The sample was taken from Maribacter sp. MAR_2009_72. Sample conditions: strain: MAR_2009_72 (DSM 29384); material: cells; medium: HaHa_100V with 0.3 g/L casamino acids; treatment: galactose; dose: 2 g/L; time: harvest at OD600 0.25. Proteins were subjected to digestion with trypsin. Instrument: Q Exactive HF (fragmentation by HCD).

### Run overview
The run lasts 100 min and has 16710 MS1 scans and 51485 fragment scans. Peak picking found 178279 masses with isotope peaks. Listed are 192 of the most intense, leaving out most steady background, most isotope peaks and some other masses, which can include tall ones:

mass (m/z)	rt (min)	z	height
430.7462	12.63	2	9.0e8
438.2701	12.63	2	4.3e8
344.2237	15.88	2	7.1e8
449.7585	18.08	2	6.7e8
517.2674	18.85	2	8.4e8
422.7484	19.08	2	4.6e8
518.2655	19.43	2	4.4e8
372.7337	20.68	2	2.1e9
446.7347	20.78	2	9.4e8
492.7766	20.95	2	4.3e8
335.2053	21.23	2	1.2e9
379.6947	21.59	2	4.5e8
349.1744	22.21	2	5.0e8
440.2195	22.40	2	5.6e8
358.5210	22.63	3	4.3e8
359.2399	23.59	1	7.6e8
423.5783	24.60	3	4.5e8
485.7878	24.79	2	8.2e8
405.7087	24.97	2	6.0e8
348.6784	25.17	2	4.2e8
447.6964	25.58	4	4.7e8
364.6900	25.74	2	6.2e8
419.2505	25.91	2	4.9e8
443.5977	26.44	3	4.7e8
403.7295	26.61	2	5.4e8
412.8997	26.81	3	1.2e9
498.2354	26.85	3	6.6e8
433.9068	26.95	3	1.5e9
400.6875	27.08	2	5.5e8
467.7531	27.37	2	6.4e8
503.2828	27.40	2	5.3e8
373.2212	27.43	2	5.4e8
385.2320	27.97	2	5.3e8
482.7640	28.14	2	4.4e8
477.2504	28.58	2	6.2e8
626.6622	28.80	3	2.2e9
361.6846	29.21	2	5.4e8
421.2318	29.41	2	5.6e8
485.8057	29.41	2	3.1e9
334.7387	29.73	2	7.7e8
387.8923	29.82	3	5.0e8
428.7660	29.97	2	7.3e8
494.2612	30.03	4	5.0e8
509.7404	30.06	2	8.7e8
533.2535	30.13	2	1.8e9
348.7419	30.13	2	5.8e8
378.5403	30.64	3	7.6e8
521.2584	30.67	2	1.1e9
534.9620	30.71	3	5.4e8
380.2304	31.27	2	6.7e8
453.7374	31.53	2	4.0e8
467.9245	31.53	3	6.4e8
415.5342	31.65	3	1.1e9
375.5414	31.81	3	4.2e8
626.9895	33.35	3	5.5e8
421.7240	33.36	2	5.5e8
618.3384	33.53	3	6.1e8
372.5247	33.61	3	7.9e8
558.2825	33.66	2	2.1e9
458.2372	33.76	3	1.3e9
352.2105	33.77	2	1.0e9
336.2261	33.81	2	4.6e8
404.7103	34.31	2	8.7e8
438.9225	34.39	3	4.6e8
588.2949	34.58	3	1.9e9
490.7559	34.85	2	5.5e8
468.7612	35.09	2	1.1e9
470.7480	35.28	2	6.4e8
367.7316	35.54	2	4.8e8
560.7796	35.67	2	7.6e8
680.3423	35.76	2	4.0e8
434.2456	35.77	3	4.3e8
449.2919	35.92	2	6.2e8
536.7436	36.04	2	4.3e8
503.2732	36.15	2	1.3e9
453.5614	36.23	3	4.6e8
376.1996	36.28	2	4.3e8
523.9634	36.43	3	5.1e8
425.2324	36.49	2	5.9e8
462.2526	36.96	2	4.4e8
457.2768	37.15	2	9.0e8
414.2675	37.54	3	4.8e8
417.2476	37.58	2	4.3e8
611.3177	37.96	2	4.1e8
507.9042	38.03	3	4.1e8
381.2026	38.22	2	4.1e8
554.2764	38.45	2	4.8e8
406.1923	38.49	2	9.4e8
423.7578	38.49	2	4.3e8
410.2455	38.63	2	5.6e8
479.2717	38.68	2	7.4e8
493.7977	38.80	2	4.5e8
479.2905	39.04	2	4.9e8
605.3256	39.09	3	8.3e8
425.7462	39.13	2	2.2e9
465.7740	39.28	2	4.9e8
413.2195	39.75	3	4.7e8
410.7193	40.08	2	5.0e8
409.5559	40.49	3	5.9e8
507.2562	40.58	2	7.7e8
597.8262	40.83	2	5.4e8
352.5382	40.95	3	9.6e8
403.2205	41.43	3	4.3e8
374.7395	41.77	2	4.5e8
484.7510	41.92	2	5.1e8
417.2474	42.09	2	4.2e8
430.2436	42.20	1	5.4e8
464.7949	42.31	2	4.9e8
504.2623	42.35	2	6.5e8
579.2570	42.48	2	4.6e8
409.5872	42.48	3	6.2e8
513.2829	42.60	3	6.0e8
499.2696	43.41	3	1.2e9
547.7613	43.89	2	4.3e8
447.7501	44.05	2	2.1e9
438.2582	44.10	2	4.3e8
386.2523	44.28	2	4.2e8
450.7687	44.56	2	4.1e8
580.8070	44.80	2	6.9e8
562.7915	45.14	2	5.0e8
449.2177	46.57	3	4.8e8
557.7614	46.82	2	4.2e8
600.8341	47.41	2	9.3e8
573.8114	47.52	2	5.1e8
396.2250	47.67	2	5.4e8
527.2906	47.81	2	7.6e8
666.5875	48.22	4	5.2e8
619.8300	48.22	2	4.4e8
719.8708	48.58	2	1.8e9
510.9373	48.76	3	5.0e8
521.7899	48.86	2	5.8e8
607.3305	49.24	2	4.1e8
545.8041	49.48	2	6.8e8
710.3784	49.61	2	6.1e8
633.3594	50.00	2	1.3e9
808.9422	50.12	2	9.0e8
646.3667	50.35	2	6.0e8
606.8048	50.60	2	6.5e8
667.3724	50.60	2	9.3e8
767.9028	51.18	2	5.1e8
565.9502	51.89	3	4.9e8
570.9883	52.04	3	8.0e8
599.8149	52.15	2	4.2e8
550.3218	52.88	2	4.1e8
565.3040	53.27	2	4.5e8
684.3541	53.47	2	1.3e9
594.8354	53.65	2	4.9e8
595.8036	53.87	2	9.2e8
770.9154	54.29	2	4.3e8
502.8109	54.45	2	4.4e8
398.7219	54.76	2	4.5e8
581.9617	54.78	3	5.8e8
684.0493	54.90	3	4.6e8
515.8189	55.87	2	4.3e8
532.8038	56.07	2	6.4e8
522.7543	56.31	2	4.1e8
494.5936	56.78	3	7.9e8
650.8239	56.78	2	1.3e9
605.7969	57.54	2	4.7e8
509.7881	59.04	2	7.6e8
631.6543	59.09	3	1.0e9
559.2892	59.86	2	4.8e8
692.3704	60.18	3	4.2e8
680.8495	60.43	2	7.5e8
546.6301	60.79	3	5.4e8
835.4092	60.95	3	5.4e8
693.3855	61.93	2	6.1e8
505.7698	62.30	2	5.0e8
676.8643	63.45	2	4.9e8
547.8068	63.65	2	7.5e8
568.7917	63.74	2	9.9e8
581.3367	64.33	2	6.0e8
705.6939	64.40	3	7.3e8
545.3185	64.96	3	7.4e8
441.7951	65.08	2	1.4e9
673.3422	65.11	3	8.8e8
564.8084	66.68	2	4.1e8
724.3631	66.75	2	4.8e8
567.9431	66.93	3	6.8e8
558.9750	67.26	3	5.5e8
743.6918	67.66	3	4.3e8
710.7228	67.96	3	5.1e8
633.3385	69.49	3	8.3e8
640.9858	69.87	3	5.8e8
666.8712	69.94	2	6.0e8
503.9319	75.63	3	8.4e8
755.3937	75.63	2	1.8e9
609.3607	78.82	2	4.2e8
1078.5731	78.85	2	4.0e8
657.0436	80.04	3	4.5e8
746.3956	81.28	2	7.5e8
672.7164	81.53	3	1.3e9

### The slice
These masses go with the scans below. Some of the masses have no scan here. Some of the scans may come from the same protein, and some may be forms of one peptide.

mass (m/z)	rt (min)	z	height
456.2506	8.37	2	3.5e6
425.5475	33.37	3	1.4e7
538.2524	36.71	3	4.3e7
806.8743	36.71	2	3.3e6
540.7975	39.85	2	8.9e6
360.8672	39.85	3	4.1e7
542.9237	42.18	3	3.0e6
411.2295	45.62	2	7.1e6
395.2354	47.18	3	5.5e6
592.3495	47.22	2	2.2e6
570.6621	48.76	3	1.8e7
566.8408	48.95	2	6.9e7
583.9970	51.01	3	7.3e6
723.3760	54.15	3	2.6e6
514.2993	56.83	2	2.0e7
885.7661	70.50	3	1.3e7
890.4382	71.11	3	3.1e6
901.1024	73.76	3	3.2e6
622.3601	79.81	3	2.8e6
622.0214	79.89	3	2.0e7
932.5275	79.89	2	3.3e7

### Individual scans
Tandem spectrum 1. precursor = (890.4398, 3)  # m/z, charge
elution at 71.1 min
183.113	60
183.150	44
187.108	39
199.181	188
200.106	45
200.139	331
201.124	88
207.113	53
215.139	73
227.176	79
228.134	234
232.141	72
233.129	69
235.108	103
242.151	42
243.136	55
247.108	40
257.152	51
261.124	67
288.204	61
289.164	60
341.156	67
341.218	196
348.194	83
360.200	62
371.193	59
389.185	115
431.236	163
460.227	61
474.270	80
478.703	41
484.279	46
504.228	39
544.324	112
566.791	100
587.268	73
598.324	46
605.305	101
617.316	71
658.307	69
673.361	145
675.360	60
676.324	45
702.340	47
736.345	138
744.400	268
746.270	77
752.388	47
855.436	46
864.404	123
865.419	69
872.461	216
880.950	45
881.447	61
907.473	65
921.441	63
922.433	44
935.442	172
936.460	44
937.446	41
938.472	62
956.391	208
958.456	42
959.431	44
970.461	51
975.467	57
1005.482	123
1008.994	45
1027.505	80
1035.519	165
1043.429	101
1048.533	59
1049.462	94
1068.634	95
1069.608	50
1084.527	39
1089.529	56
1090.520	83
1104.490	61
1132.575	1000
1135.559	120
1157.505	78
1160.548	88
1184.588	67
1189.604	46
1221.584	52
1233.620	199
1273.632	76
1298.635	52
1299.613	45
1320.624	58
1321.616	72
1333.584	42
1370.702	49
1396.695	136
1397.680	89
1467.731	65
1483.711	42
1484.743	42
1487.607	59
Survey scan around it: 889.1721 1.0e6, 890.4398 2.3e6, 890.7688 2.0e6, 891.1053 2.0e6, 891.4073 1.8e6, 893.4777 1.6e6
Annotation: 232.141 [y2], 360.200 [y3], 431.236 [y4], 544.324 [y5], 673.361 [y6], 744.400 [y7], 872.461 [y8], 1035.519 [y9], 1132.575 [y10], 566.791 [y10^2], 1233.620 [y11], 617.316 [y11^2], 1396.695 [y12], 1467.731 [y13], 1221.584 [y21^2], 228.134 [b2], 341.218 [b3], 484.279 [b4], 598.324 [b5], 752.388 [b7], 938.472 [b8], 1273.632 [b11], 855.436 [y8-NH3], 1027.505 [y18-H2O^2], 921.441 [b8-NH3], 1084.527 [b9-NH3], 1184.588 [b10-H2O], 200.139 [a2], 199.181 [int IL-CO], 207.113 [int AY-CO], 215.139 [int EI-CO], 227.176 [int IL], 233.129 [int PY-CO], 235.108 [int AY], 243.136 [int EI], 257.152 [int LE(+14.02)], 261.124 [int PY], 371.193 [int LE(+14.02)N], 389.185 [int PYQ], 504.228 [int PGWY]
Top hit: NILE(+14.02)NPGWYTAYTPYQAEIAQGR (confidence 0.90)
Protein: glycine dehydrogenase (aminomethyl-transferring) (SAMN05192545_2724, A0ABY0URE5, Maribacter dokdonensis)

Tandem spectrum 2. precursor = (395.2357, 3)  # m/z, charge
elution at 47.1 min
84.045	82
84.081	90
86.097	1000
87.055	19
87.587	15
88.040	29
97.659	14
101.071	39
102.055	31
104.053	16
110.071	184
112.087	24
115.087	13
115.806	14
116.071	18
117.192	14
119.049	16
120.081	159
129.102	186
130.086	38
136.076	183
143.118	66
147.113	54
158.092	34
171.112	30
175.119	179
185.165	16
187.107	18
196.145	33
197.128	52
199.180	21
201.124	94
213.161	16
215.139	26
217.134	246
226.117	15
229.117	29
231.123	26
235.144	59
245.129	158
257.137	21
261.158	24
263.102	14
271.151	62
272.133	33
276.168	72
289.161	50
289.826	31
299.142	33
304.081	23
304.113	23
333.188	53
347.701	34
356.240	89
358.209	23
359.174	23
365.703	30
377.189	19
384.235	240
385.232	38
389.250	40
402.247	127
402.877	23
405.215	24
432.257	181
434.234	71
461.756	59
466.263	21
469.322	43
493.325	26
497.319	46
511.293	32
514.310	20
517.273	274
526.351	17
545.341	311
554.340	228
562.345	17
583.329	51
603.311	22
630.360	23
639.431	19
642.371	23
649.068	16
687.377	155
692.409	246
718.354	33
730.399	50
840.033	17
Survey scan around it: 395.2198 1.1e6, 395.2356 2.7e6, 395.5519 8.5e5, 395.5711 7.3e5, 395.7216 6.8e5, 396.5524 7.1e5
Annotation: 175.119 [y1], 289.161 [y2], 402.247 [y3], 517.273 [y4], 630.360 [y5], 687.377 [y6], 271.151 [b2], 384.235 [b3], 497.319 [b4], 554.340 [b5], 158.092 [y1-NH3], 272.133 [y2-NH3], 356.240 [a3], 469.322 [a4], 86.097 [immonium L/I], 87.055 [immonium N], 88.040 [immonium D], 112.087 [immonium R-NH3]
Top hit: RNLLGIDINR (confidence 0.99)
Protein: Zinc carboxypeptidase (SAMN05192545_1441, A0ABY0UCS6, Maribacter dokdonensis)

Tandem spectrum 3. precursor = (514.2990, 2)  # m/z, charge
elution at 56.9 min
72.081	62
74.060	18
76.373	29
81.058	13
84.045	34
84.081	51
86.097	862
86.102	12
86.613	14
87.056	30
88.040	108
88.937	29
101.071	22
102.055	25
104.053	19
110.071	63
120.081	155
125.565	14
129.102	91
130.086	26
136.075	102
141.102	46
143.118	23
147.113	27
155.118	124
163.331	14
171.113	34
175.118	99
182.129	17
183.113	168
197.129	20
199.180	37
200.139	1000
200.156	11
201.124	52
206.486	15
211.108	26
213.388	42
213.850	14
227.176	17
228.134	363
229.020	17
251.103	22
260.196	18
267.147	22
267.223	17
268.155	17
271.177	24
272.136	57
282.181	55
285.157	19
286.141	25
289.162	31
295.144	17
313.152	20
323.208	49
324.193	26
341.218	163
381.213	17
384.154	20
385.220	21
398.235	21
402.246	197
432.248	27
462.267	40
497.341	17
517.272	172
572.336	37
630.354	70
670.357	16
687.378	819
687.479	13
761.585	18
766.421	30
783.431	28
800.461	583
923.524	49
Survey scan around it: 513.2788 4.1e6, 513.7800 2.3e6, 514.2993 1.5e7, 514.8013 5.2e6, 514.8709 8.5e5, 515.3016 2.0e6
Compared with scan 2, the neutral mass is about 156.10 Da lighter. The peaks in common include that scan's y1, y2, y3, y4, y5 and y6. Moved by the same mass: that scan's b3 to 228.134 (b2 here), b4 to 341.218 (b3 here), b5 to 398.235 (b4 here).
Annotation: 175.118 [y1], 289.162 [y2], 402.246 [y3], 517.272 [y4], 630.354 [y5], 687.378 [y6], 800.461 [y7], 228.134 [b2], 341.218 [b3], 398.235 [b4], 272.136 [y2-NH3], 385.220 [y3-NH3], 670.357 [y6-NH3], 783.431 [y7-NH3], 211.108 [b2-NH3], 323.208 [b3-H2O], 324.193 [b3-NH3], 381.213 [b4-NH3], 87.056 [a1], 200.139 [a2], 143.118 [int LG-CO], 171.113 [int LG], 199.180 [int LL-CO], 227.176 [int LL], 286.141 [int GID], 86.097 [immonium L/I], 88.040 [immonium D]
Top hit: NLLGIDINR (confidence 0.99)
Protein: Zinc carboxypeptidase (SAMN05192545_1441, A0ABY0UCS6, Maribacter dokdonensis)

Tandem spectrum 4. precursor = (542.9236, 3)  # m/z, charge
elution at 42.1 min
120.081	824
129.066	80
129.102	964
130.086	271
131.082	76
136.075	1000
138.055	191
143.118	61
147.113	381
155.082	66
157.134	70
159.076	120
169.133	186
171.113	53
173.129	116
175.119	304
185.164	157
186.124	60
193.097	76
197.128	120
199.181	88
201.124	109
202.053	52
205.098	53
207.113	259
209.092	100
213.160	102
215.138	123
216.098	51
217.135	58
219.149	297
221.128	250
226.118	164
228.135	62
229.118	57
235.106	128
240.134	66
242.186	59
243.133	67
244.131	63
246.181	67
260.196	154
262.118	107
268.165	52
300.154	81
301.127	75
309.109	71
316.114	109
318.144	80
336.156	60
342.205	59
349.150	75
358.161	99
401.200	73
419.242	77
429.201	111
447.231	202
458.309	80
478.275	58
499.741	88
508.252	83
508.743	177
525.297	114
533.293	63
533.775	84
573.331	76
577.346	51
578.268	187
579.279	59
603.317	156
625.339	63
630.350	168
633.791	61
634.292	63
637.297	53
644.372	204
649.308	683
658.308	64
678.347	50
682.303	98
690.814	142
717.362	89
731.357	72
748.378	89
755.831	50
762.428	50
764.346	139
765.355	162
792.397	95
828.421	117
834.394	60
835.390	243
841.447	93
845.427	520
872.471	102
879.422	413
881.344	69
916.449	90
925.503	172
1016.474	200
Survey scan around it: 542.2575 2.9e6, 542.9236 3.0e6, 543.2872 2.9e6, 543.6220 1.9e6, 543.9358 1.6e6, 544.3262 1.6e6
Annotation: 175.119 [y1], 419.242 [y3], 792.397 [y6], 879.422 [y7], 1016.474 [y8], 508.743 [y8^2], 633.791 [y10^2], 690.814 [y11^2], 764.346 [y12^2], 499.741 [y8-H2O^2], 682.303 [y11-NH3^2], 755.831 [y12-NH3^2], 219.149 [a2], 349.150 [int FNS], 120.081 [immonium F], 136.075 [immonium Y], 634.292 [y10^2+i]
Top hit: VFNSYHSE(+14.02)TELMR (confidence 0.45) / VFNSYHSETE(+14.02)LMR (confidence 0.45)
The doubt is over which residue is modified.
Protein: glycine dehydrogenase (aminomethyl-transferring) (SAMN05192545_2724, A0ABY0URE5, Maribacter dokdonensis)

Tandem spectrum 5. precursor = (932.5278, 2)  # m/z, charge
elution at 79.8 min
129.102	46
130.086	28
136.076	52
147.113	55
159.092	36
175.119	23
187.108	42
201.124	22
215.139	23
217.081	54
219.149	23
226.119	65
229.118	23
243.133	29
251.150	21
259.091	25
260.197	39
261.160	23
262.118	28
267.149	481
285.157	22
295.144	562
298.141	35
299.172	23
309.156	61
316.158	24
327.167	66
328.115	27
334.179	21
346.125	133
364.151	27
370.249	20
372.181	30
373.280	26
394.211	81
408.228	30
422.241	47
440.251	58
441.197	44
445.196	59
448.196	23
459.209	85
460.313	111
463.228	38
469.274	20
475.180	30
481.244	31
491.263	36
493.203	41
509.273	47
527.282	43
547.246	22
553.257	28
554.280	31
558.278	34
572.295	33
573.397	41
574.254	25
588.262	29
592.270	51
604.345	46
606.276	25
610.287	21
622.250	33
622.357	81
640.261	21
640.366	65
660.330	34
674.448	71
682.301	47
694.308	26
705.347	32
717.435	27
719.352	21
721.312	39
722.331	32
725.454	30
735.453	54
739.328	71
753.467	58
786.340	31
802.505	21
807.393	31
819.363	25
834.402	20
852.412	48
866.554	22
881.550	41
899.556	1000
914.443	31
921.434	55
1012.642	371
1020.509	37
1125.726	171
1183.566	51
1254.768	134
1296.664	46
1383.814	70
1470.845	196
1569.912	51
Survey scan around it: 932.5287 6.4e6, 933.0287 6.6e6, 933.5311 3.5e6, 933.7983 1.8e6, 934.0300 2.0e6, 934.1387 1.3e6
Annotation: 147.113 [y1], 260.197 [y2], 373.280 [y3], 460.313 [y4], 573.397 [y5], 674.448 [y6], 802.505 [y7], 899.556 [y8], 1012.642 [y9], 1125.726 [y10], 1254.768 [y11], 1383.814 [y12], 1470.845 [y13], 1569.912 [y14], 295.144 [b2], 394.211 [b3], 481.244 [b4], 610.287 [b5], 739.328 [b6], 852.412 [b7], 129.102 [y1-H2O], 130.086 [y1-NH3], 881.550 [y8-H2O], 834.402 [b7-H2O], 267.149 [a2], 187.108 [int VS], 201.124 [int LS], 215.139 [int TL], 217.081 [int SE], 226.119 [int PQ], 243.133 [int EI], 259.091 [int EE], 309.156 [int PQT-H2O], 327.167 [int PQT], 328.115 [int SEE-H2O], 334.179 [int FVS], 346.125 [int SEE], 440.251 [int LPQT], 445.196 [int VSEE], 459.209 [int SEEI], 527.282 [int PQTLS], 640.366 [int PQTLSL]
Top hit: FFVSEEILPQTLSLLK (confidence 0.99)
Protein: glycine dehydrogenase (aminomethyl-transferring) (SAMN05192545_2724, A0ABY0URE5, Maribacter dokdonensis)

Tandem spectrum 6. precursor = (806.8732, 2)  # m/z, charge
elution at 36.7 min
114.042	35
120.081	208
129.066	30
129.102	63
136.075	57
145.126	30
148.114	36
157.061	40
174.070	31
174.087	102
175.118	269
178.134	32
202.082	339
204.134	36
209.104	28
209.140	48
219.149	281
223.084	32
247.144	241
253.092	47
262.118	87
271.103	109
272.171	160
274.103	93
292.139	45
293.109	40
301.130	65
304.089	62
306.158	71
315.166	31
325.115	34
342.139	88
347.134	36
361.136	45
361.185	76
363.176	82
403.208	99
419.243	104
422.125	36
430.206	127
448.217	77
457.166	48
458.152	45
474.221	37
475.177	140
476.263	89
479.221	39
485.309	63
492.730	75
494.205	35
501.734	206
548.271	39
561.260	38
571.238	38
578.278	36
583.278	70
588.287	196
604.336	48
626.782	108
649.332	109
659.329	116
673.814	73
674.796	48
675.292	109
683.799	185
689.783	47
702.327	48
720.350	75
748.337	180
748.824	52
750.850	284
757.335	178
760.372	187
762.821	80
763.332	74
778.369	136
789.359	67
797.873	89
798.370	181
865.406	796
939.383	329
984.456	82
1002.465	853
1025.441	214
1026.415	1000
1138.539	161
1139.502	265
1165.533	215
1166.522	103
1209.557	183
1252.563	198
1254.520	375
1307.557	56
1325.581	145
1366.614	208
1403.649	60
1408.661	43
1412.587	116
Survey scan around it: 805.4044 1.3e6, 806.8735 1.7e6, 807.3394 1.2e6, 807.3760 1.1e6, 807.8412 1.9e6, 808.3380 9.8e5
Annotation: 175.118 [y1], 306.158 [y2], 419.243 [y3], 649.332 [y5], 778.369 [y6], 865.406 [y7], 1002.465 [y8], 501.734 [y8^2], 1165.533 [y9], 1252.563 [y10], 626.782 [y10^2], 1366.614 [y11], 683.799 [y11^2], 757.335 [y12^2], 247.144 [b2], 361.185 [b3], 448.217 [b4], 748.337 [b6], 760.372 [y6-H2O], 984.456 [y8-H2O], 492.730 [y8-H2O^2], 674.796 [y11-H2O^2], 675.292 [y11-NH3^2], 748.824 [y12-NH3^2], 430.206 [b4-H2O], 219.149 [a2], 797.873 [p-H2O^2], 798.370 [p-NH3^2], 174.087 [int NS-CO], 202.082 [int NS], 262.118 [int FN], 301.130 [int YH], 120.081 [immonium F], 136.075 [immonium Y]
Top hit: VFNSYHSETELMR (confidence 0.99)
Protein: glycine dehydrogenase (aminomethyl-transferring) (SAMN05192545_2724, A0ABY0URE5, Maribacter dokdonensis)

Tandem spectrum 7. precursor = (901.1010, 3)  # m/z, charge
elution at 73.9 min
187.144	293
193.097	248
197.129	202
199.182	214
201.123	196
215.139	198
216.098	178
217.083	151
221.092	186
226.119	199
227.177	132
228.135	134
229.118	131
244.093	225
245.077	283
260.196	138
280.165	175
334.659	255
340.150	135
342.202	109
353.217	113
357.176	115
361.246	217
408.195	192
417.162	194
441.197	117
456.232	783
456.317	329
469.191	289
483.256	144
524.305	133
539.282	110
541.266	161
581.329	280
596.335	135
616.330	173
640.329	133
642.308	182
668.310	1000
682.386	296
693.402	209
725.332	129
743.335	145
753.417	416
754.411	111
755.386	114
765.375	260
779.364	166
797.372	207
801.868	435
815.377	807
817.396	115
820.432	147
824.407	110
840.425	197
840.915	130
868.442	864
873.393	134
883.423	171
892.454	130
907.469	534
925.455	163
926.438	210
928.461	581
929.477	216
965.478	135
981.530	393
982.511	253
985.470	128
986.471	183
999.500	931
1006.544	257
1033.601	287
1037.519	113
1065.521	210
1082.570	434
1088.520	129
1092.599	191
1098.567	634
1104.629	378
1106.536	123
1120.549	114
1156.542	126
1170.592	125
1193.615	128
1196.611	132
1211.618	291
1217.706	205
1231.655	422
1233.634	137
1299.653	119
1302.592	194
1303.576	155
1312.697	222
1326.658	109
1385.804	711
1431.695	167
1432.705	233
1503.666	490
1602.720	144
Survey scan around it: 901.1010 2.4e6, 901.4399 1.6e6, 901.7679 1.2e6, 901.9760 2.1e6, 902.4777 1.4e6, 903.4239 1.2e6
Annotation: 260.196 [y2], 361.246 [y3], 524.305 [y4], 581.329 [y5], 682.386 [y6], 753.417 [y7], 868.442 [y8], 981.530 [y9], 1082.570 [y10], 1211.618 [y11], 1431.695 [y13], 227.177 [b2], 342.202 [b3], 642.308 [b6], 755.386 [b7], 1106.536 [b10], 1193.615 [y11-H2O], 824.407 [b8-H2O], 925.455 [b9-H2O], 926.438 [b9-NH3], 1088.520 [b10-H2O], 199.182 [a2], 357.176 [int LDQ], 1432.705 [y13+i]
Top hit: ILDQGDLSTYYGYETLDATGYTLK with an M+1 precursor (confidence 0.95)
Protein: Zinc carboxypeptidase (SAMN05192545_1441, A0ABY0UCS6, Maribacter dokdonensis)

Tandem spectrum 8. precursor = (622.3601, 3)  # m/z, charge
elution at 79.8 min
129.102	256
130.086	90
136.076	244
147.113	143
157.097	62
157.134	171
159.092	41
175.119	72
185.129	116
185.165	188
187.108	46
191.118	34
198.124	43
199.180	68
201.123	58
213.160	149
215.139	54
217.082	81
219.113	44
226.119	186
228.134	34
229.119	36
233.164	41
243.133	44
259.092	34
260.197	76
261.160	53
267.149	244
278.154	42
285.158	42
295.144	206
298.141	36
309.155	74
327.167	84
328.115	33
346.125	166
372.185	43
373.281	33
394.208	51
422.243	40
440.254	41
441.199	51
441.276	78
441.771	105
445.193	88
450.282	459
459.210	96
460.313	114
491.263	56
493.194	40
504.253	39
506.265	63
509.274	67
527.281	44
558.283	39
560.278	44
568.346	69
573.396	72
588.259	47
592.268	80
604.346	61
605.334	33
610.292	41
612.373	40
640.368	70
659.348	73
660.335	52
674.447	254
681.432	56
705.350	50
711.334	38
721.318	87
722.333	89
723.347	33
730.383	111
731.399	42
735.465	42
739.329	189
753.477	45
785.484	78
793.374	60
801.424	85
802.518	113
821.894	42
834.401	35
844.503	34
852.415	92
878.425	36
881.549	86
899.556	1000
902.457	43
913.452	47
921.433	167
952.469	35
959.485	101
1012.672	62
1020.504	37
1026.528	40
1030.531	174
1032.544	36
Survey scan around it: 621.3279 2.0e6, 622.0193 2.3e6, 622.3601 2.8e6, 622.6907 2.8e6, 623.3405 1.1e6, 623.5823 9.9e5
Annotation: 147.113 [y1], 260.197 [y2], 373.281 [y3], 460.313 [y4], 573.396 [y5], 674.447 [y6], 899.556 [y8], 450.282 [y8^2], 295.144 [b2], 394.208 [b3], 610.292 [b5], 739.329 [b6], 852.415 [b7], 129.102 [y1-H2O], 130.086 [y1-NH3], 785.484 [y7-NH3], 881.549 [y8-H2O], 441.276 [y8-H2O^2], 441.771 [y8-NH3^2], 721.318 [b6-H2O], 834.401 [b7-H2O], 267.149 [a2], 711.334 [a6], 187.108 [int VS], 198.124 [int PQ-CO], 201.123 [int LS], 215.139 [int TL], 217.082 [int SE], 226.119 [int PQ], 243.133 [int EI], 259.092 [int EE], 309.155 [int PQT-H2O], 327.167 [int PQT], 328.115 [int SEE-H2O], 346.125 [int SEE], 440.254 [int LPQT], 445.193 [int VSEE], 459.210 [int SEEI], 527.281 [int PQTLS], 640.368 [int PQTLSL]
Top hit: FFVSEEILPQTLSLLK with an M+1 precursor (confidence 0.90)
Protein: glycine dehydrogenase (aminomethyl-transferring) (SAMN05192545_2724, A0ABY0URE5, Maribacter dokdonensis)

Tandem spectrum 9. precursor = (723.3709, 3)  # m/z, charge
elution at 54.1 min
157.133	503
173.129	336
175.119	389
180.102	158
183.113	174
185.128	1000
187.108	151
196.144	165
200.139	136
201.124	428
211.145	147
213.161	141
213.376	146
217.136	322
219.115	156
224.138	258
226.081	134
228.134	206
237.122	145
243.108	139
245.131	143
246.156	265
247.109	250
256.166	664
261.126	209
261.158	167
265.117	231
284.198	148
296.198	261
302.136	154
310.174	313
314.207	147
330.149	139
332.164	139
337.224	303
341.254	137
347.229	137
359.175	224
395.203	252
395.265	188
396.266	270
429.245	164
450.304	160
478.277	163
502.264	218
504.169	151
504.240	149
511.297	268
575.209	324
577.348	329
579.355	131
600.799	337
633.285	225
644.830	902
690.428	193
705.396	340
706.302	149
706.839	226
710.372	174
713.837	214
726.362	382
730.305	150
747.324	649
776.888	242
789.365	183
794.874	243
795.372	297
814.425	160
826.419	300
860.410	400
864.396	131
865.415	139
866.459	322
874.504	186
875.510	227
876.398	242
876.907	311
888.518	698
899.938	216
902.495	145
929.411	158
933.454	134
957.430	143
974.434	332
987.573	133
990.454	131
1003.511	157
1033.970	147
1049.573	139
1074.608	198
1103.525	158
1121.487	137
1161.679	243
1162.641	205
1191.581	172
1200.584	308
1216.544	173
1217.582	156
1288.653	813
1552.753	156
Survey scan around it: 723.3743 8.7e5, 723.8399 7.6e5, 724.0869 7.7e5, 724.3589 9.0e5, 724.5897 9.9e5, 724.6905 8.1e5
Annotation: 347.229 [y3], 710.372 [y6], 866.459 [y8], 502.264 [y9^2], 1288.653 [y12], 644.830 [y12^2], 726.362 [y13^2], 1552.753 [y14], 776.888 [y14^2], 826.419 [y15^2], 899.938 [y16^2], 185.128 [b2], 256.166 [b3], 157.133 [a2], 332.164 [int ALM(+15.99)], 395.203 [int THGV]
Top hit: LAALM(+15.99)VTYPSTHGVFESSIK with an M+1 precursor (confidence 0.99)
Protein: glycine dehydrogenase (aminomethyl-transferring) (SAMN05192545_2724, A0ABY0URE5, Maribacter dokdonensis)

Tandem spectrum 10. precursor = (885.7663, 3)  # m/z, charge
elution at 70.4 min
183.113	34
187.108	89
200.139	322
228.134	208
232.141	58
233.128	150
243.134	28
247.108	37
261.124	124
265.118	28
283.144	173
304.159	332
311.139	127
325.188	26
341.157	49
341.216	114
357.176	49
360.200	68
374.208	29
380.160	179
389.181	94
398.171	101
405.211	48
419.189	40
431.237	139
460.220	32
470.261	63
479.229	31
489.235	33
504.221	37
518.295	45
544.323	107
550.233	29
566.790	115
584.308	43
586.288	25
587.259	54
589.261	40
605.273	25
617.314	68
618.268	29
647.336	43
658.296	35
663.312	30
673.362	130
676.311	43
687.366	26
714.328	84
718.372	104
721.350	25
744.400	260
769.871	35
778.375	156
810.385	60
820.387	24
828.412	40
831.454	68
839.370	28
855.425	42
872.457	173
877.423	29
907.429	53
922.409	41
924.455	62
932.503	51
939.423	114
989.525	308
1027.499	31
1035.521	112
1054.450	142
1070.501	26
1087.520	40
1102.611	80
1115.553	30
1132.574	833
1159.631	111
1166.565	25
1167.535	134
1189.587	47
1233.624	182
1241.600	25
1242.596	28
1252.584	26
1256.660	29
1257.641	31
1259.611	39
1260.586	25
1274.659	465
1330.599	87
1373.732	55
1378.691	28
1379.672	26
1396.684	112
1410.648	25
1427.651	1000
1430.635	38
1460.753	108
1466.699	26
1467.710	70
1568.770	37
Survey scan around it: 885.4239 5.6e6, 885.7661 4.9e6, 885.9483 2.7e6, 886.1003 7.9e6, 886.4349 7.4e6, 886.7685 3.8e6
Compared with scan 1, the neutral mass is about 14.02 Da lighter. Recurring here: that scan's y8, y9, y10, y10^2, y11, y11^2, y12 and y13. Shifted by that mass: scan 1's b4 to 470.261, b5 to 584.308, b8 to 924.455, b11 to 1259.611.
Annotation: 232.141 [y2], 360.200 [y3], 431.237 [y4], 544.323 [y5], 673.362 [y6], 744.400 [y7], 872.457 [y8], 1035.521 [y9], 1132.574 [y10], 566.790 [y10^2], 1233.624 [y11], 617.314 [y11^2], 1396.684 [y12], 1467.710 [y13], 1568.770 [y14], 228.134 [b2], 341.216 [b3], 470.261 [b4], 584.308 [b5], 924.455 [b8], 1087.520 [b9], 1259.611 [b11], 855.425 [y8-NH3], 1115.553 [y10-NH3], 1027.499 [y18-H2O^2], 721.350 [b7-NH3], 907.429 [b8-NH3], 1070.501 [b9-NH3], 1241.600 [b11-H2O], 200.139 [a2], 357.176 [int LEN], 389.181 [int PYQ], 460.220 [int PYQA], 504.221 [int PGWY], 589.261 [int PYQAE], 605.273 [int PGWYT], 676.311 [int PGWYTA], 1242.596 [b11-H2O+i]
Top hit: NILENPGWYTAYTPYQAEIAQGR (confidence 0.99)
Protein: glycine dehydrogenase (aminomethyl-transferring) (SAMN05192545_2724, A0ABY0URE5, Maribacter dokdonensis)

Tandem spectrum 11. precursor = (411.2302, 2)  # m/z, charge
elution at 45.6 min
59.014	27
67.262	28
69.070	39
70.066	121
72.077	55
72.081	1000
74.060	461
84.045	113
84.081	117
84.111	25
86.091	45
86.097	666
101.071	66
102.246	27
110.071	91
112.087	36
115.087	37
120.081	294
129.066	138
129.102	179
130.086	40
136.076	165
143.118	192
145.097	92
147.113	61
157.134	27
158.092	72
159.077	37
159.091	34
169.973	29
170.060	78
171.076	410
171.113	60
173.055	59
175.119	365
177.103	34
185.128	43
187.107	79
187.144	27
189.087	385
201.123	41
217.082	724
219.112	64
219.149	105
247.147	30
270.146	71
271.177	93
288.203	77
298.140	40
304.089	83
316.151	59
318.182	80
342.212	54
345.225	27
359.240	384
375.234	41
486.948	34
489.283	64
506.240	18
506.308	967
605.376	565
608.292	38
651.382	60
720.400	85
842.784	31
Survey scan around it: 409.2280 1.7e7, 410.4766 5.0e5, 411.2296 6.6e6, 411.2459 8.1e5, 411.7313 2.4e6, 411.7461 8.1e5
Annotation: 175.119 [y1], 288.203 [y2], 359.240 [y3], 506.308 [y4], 605.376 [y5], 720.400 [y6], 217.082 [b2], 316.151 [b3], 158.092 [y1-NH3], 271.177 [y2-NH3], 342.212 [y3-NH3], 489.283 [y4-NH3], 298.140 [b3-H2O], 74.060 [a1], 189.087 [a2], 157.134 [int AL-CO], 185.128 [int AL], 219.112 [int FA], 318.182 [int VFA], 72.081 [immonium V], 86.097 [immonium L/I], 112.087 [immonium R-NH3], 120.081 [immonium F]
Top hit: TDVFALR (confidence 0.99)
Protein: glycine dehydrogenase (aminomethyl-transferring) (SAMN05192545_2724, A0ABY0URE5, Maribacter dokdonensis)

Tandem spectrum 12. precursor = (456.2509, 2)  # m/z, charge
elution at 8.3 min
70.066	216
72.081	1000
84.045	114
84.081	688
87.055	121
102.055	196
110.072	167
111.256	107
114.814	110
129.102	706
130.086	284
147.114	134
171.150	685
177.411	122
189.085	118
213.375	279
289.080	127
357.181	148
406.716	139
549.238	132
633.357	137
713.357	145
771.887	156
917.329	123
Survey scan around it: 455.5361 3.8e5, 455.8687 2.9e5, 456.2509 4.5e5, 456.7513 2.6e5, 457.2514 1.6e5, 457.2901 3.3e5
Annotation: -
Top hit: not identified

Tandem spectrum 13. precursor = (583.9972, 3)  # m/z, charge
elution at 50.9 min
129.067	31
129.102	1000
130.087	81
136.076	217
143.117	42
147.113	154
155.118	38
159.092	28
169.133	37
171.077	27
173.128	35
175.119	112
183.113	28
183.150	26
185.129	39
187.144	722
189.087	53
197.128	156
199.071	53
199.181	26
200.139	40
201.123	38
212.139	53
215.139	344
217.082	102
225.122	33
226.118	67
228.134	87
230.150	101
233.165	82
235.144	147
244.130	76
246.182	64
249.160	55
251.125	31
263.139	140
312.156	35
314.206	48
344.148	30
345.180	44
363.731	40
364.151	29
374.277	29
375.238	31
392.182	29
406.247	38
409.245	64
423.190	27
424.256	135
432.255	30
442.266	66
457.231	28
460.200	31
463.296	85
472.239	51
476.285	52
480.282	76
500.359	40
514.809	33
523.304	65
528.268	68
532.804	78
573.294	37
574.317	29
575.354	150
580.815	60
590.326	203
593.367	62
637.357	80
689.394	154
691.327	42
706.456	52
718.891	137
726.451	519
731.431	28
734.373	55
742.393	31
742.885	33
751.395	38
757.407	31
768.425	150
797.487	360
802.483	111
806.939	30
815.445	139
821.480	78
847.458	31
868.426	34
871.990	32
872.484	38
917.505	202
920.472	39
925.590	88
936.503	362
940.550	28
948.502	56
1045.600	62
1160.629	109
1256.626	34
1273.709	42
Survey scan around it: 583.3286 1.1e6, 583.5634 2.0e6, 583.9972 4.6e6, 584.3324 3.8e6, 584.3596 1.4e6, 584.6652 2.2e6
Annotation: 175.119 [y1], 375.238 [y3], 476.285 [y4], 590.326 [y5], 689.394 [y6], 802.483 [y7], 917.505 [y8], 1045.600 [y9], 523.304 [y9^2], 1160.629 [y10], 580.815 [y10^2], 1273.709 [y11], 637.357 [y11^2], 718.891 [y12^2], 768.425 [y13^2], 215.139 [b2], 314.206 [b3], 948.502 [b8], 573.294 [y5-NH3], 197.128 [b2-H2O], 187.144 [a2], 392.182 [int YLD], 472.239 [int LDKD], 136.076 [immonium Y]
Top hit: TIVYLDKDIVNTTVR (confidence 0.99)

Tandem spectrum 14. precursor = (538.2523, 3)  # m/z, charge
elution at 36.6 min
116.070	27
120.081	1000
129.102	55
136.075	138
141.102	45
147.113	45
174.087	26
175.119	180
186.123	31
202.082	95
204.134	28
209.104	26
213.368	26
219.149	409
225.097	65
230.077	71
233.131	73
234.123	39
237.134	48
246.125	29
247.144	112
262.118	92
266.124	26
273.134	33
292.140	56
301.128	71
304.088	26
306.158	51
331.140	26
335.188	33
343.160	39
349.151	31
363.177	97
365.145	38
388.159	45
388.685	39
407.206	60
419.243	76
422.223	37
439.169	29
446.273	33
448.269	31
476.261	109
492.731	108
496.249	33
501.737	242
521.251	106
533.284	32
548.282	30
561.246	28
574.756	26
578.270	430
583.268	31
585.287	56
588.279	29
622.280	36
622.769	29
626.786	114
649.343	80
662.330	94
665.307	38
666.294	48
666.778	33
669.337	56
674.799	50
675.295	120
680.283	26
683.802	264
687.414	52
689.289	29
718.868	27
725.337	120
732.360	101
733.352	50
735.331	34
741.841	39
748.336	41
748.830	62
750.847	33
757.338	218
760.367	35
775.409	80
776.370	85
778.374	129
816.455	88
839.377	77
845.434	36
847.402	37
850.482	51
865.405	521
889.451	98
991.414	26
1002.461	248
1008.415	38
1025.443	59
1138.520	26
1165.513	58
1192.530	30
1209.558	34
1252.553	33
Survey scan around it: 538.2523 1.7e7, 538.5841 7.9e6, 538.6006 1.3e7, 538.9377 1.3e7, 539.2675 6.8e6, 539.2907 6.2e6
The same neutral mass as scan 6, in a different charge state and at about the same time. Recurring here: that scan's y7, y8, y8^2, y9, y10, y10^2, y11^2 and y12^2.
Annotation: 175.119 [y1], 306.158 [y2], 419.243 [y3], 548.282 [y4], 649.343 [y5], 778.374 [y6], 865.405 [y7], 1002.461 [y8], 501.737 [y8^2], 1165.513 [y9], 583.268 [y9^2], 1252.553 [y10], 626.786 [y10^2], 683.802 [y11^2], 757.338 [y12^2], 247.144 [b2], 748.336 [b6], 760.367 [y6-H2O], 847.402 [y7-H2O], 492.731 [y8-H2O^2], 574.756 [y9-NH3^2], 674.799 [y11-H2O^2], 675.295 [y11-NH3^2], 748.830 [y12-NH3^2], 219.149 [a2], 174.087 [int NS-CO], 202.082 [int NS], 225.097 [int HS], 234.123 [int FN-CO], 262.118 [int FN], 273.134 [int YH-CO], 301.128 [int YH], 331.140 [int FNS-H2O], 349.151 [int FNS], 365.145 [int NSY], 388.159 [int SYH], 120.081 [immonium F], 136.075 [immonium Y]
Top hit: VFNSYHSETELMR (confidence 0.99)
Protein: glycine dehydrogenase (aminomethyl-transferring) (SAMN05192545_2724, A0ABY0URE5, Maribacter dokdonensis)
Probable second peptide in the scan: IPGHALGENFGNTMR/3 at m/z 538.60, with 407.206 [y3], 476.261 [b5], 521.251 [y4], 578.270 [y5], 725.337 [y6], 775.409 [b8], 839.377 [y7], 889.451 [b9], 1025.443 [y9], 1138.520 [y10], 1209.558 [y11]

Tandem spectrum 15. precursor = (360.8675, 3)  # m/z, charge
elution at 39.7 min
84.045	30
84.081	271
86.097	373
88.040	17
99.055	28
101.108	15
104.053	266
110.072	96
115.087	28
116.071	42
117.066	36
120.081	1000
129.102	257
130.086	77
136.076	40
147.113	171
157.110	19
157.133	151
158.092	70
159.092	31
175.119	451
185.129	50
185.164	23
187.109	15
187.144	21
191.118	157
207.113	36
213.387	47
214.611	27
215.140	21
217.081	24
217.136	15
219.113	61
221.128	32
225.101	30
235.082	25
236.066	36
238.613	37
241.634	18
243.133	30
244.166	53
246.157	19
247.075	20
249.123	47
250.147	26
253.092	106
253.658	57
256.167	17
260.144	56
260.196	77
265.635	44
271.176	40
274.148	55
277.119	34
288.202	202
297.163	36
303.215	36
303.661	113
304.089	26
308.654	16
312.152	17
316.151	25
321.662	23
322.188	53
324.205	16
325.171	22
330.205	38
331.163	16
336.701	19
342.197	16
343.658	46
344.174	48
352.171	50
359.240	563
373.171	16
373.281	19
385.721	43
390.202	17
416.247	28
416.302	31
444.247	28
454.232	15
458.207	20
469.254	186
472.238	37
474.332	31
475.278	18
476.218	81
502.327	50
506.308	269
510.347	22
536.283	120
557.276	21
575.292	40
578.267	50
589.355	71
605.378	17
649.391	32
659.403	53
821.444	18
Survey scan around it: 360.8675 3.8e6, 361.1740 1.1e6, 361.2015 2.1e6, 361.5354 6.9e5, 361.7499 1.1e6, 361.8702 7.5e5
Compared with scan 11, this peptide measures about 259.13 Da heavier. Recurring here: scan 11's y1, y2, y3, y4 and y5. Shifted by that mass: that scan's b2 to 476.218 (b4 here), b3 to 575.292 (b5 here).
Annotation: 175.119 [y1], 288.202 [y2], 359.240 [y3], 506.308 [y4], 253.658 [y4^2], 605.378 [y5], 821.444 [y7], 475.278 [y8^2], 260.144 [b2], 476.218 [b4], 238.613 [b4^2], 575.292 [b5], 157.110 [y1-H2O], 158.092 [y1-NH3], 271.176 [y2-NH3], 458.207 [b4-H2O], 557.276 [b5-H2O], 157.133 [int AL-CO], 185.129 [int AL], 191.118 [int FA-CO], 217.081 [int TD], 219.113 [int FA], 316.151 [int TDV], 444.247 [int KTDV], 84.081 [immonium K-NH3], 86.097 [immonium L/I], 88.040 [immonium D], 101.108 [immonium K], 104.053 [immonium M], 120.081 [immonium F]
Top hit: MKTDVFALR (confidence 0.99)
Protein: glycine dehydrogenase (aminomethyl-transferring) (SAMN05192545_2724, A0ABY0URE5, Maribacter dokdonensis)

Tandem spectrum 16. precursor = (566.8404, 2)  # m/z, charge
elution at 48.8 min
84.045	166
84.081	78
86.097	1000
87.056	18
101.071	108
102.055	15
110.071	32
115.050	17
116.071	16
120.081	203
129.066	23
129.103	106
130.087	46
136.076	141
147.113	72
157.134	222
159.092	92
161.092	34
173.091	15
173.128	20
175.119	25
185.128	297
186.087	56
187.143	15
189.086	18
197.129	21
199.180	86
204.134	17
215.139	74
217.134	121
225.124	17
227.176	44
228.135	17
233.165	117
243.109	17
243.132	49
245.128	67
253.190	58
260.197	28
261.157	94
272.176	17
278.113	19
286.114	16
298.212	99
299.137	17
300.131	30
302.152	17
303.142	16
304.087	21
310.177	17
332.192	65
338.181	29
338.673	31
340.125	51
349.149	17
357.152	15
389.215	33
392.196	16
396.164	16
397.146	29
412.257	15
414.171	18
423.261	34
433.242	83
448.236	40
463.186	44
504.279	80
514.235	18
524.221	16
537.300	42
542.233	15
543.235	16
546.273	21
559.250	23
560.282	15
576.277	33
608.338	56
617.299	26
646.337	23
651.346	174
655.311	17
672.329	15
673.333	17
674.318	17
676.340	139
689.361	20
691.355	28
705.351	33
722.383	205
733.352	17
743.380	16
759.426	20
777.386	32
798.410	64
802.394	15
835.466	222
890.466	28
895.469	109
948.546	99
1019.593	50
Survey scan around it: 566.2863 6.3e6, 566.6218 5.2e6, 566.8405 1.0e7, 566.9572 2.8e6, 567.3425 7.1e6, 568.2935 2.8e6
Annotation: 147.113 [y1], 260.197 [y2], 423.261 [y3], 537.300 [y4], 608.338 [y5], 722.383 [y6], 835.466 [y7], 948.546 [y8], 1019.593 [y9], 185.128 [b2], 298.212 [b3], 129.103 [y1-H2O], 130.087 [y1-NH3], 705.351 [y6-NH3], 157.134 [a2], 186.087 [int NA], 199.180 [int IL-CO], 227.176 [int IL], 228.135 [int LN], 278.113 [int NY], 300.131 [int NAN], 349.149 [int ANY], 412.257 [int AILN], 84.081 [immonium K-NH3], 86.097 [immonium L/I], 87.056 [immonium N], 136.076 [immonium Y]
Top hit: IAILNANYIK (confidence 0.99)
Protein: glycine dehydrogenase (aminomethyl-transferring) (SAMN05192545_2724, A0ABY0URE5, Maribacter dokdonensis)

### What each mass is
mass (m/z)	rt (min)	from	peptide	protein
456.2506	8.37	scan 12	unknown	-
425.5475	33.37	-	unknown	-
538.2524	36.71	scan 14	VFNSYHSETELMR	glycine dehydrogenase (aminomethyl-transferring) (A0ABY0URE5)
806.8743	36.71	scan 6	VFNSYHSETELMR	glycine dehydrogenase (aminomethyl-transferring) (A0ABY0URE5)
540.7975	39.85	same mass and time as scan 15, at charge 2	MKTDVFALR	glycine dehydrogenase (aminomethyl-transferring) (A0ABY0URE5)
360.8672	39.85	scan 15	MKTDVFALR	glycine dehydrogenase (aminomethyl-transferring) (A0ABY0URE5)
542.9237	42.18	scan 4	VFNSYHSE(+14.02)TELMR (site uncertain)	glycine dehydrogenase (aminomethyl-transferring) (A0ABY0URE5)
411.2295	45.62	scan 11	TDVFALR	glycine dehydrogenase (aminomethyl-transferring) (A0ABY0URE5)
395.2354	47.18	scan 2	RNLLGIDINR	Zinc carboxypeptidase (A0ABY0UCS6)
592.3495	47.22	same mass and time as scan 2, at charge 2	RNLLGIDINR	Zinc carboxypeptidase (A0ABY0UCS6)
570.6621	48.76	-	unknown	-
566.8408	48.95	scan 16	IAILNANYIK	glycine dehydrogenase (aminomethyl-transferring) (A0ABY0URE5)
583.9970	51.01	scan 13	TIVYLDKDIVNTTVR	-
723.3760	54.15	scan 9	LAALM(+15.99)VTYPSTHGVFESSIK with an M+1 precursor	glycine dehydrogenase (aminomethyl-transferring) (A0ABY0URE5)
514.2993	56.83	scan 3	NLLGIDINR	Zinc carboxypeptidase (A0ABY0UCS6)
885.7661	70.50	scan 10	NILENPGWYTAYTPYQAEIAQGR	glycine dehydrogenase (aminomethyl-transferring) (A0ABY0URE5)
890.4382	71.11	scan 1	NILE(+14.02)NPGWYTAYTPYQAEIAQGR	glycine dehydrogenase (aminomethyl-transferring) (A0ABY0URE5)
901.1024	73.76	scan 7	ILDQGDLSTYYGYETLDATGYTLK with an M+1 precursor	Zinc carboxypeptidase (A0ABY0UCS6)
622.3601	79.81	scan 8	FFVSEEILPQTLSLLK with an M+1 precursor	glycine dehydrogenase (aminomethyl-transferring) (A0ABY0URE5)
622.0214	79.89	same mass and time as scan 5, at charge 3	FFVSEEILPQTLSLLK	glycine dehydrogenase (aminomethyl-transferring) (A0ABY0URE5)
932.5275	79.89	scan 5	FFVSEEILPQTLSLLK	glycine dehydrogenase (aminomethyl-transferring) (A0ABY0URE5)

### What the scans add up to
- Scans 1, 4, 5, 6, 8, 9, 10, 11, 14, 15 and 16: 7 peptides of glycine dehydrogenase (aminomethyl-transferring) (SAMN05192545_2724, A0ABY0URE5, Maribacter dokdonensis). These scans cover residues 1-9, 93-115, 169-184, 470-482, 638-657 and 775-784 of its 950 residues.
- Scans 2, 3 and 7: 3 peptides of Zinc carboxypeptidase (SAMN05192545_1441, A0ABY0UCS6, Maribacter dokdonensis). These scans cover residues 147-156 and 361-384 of its 487 residues.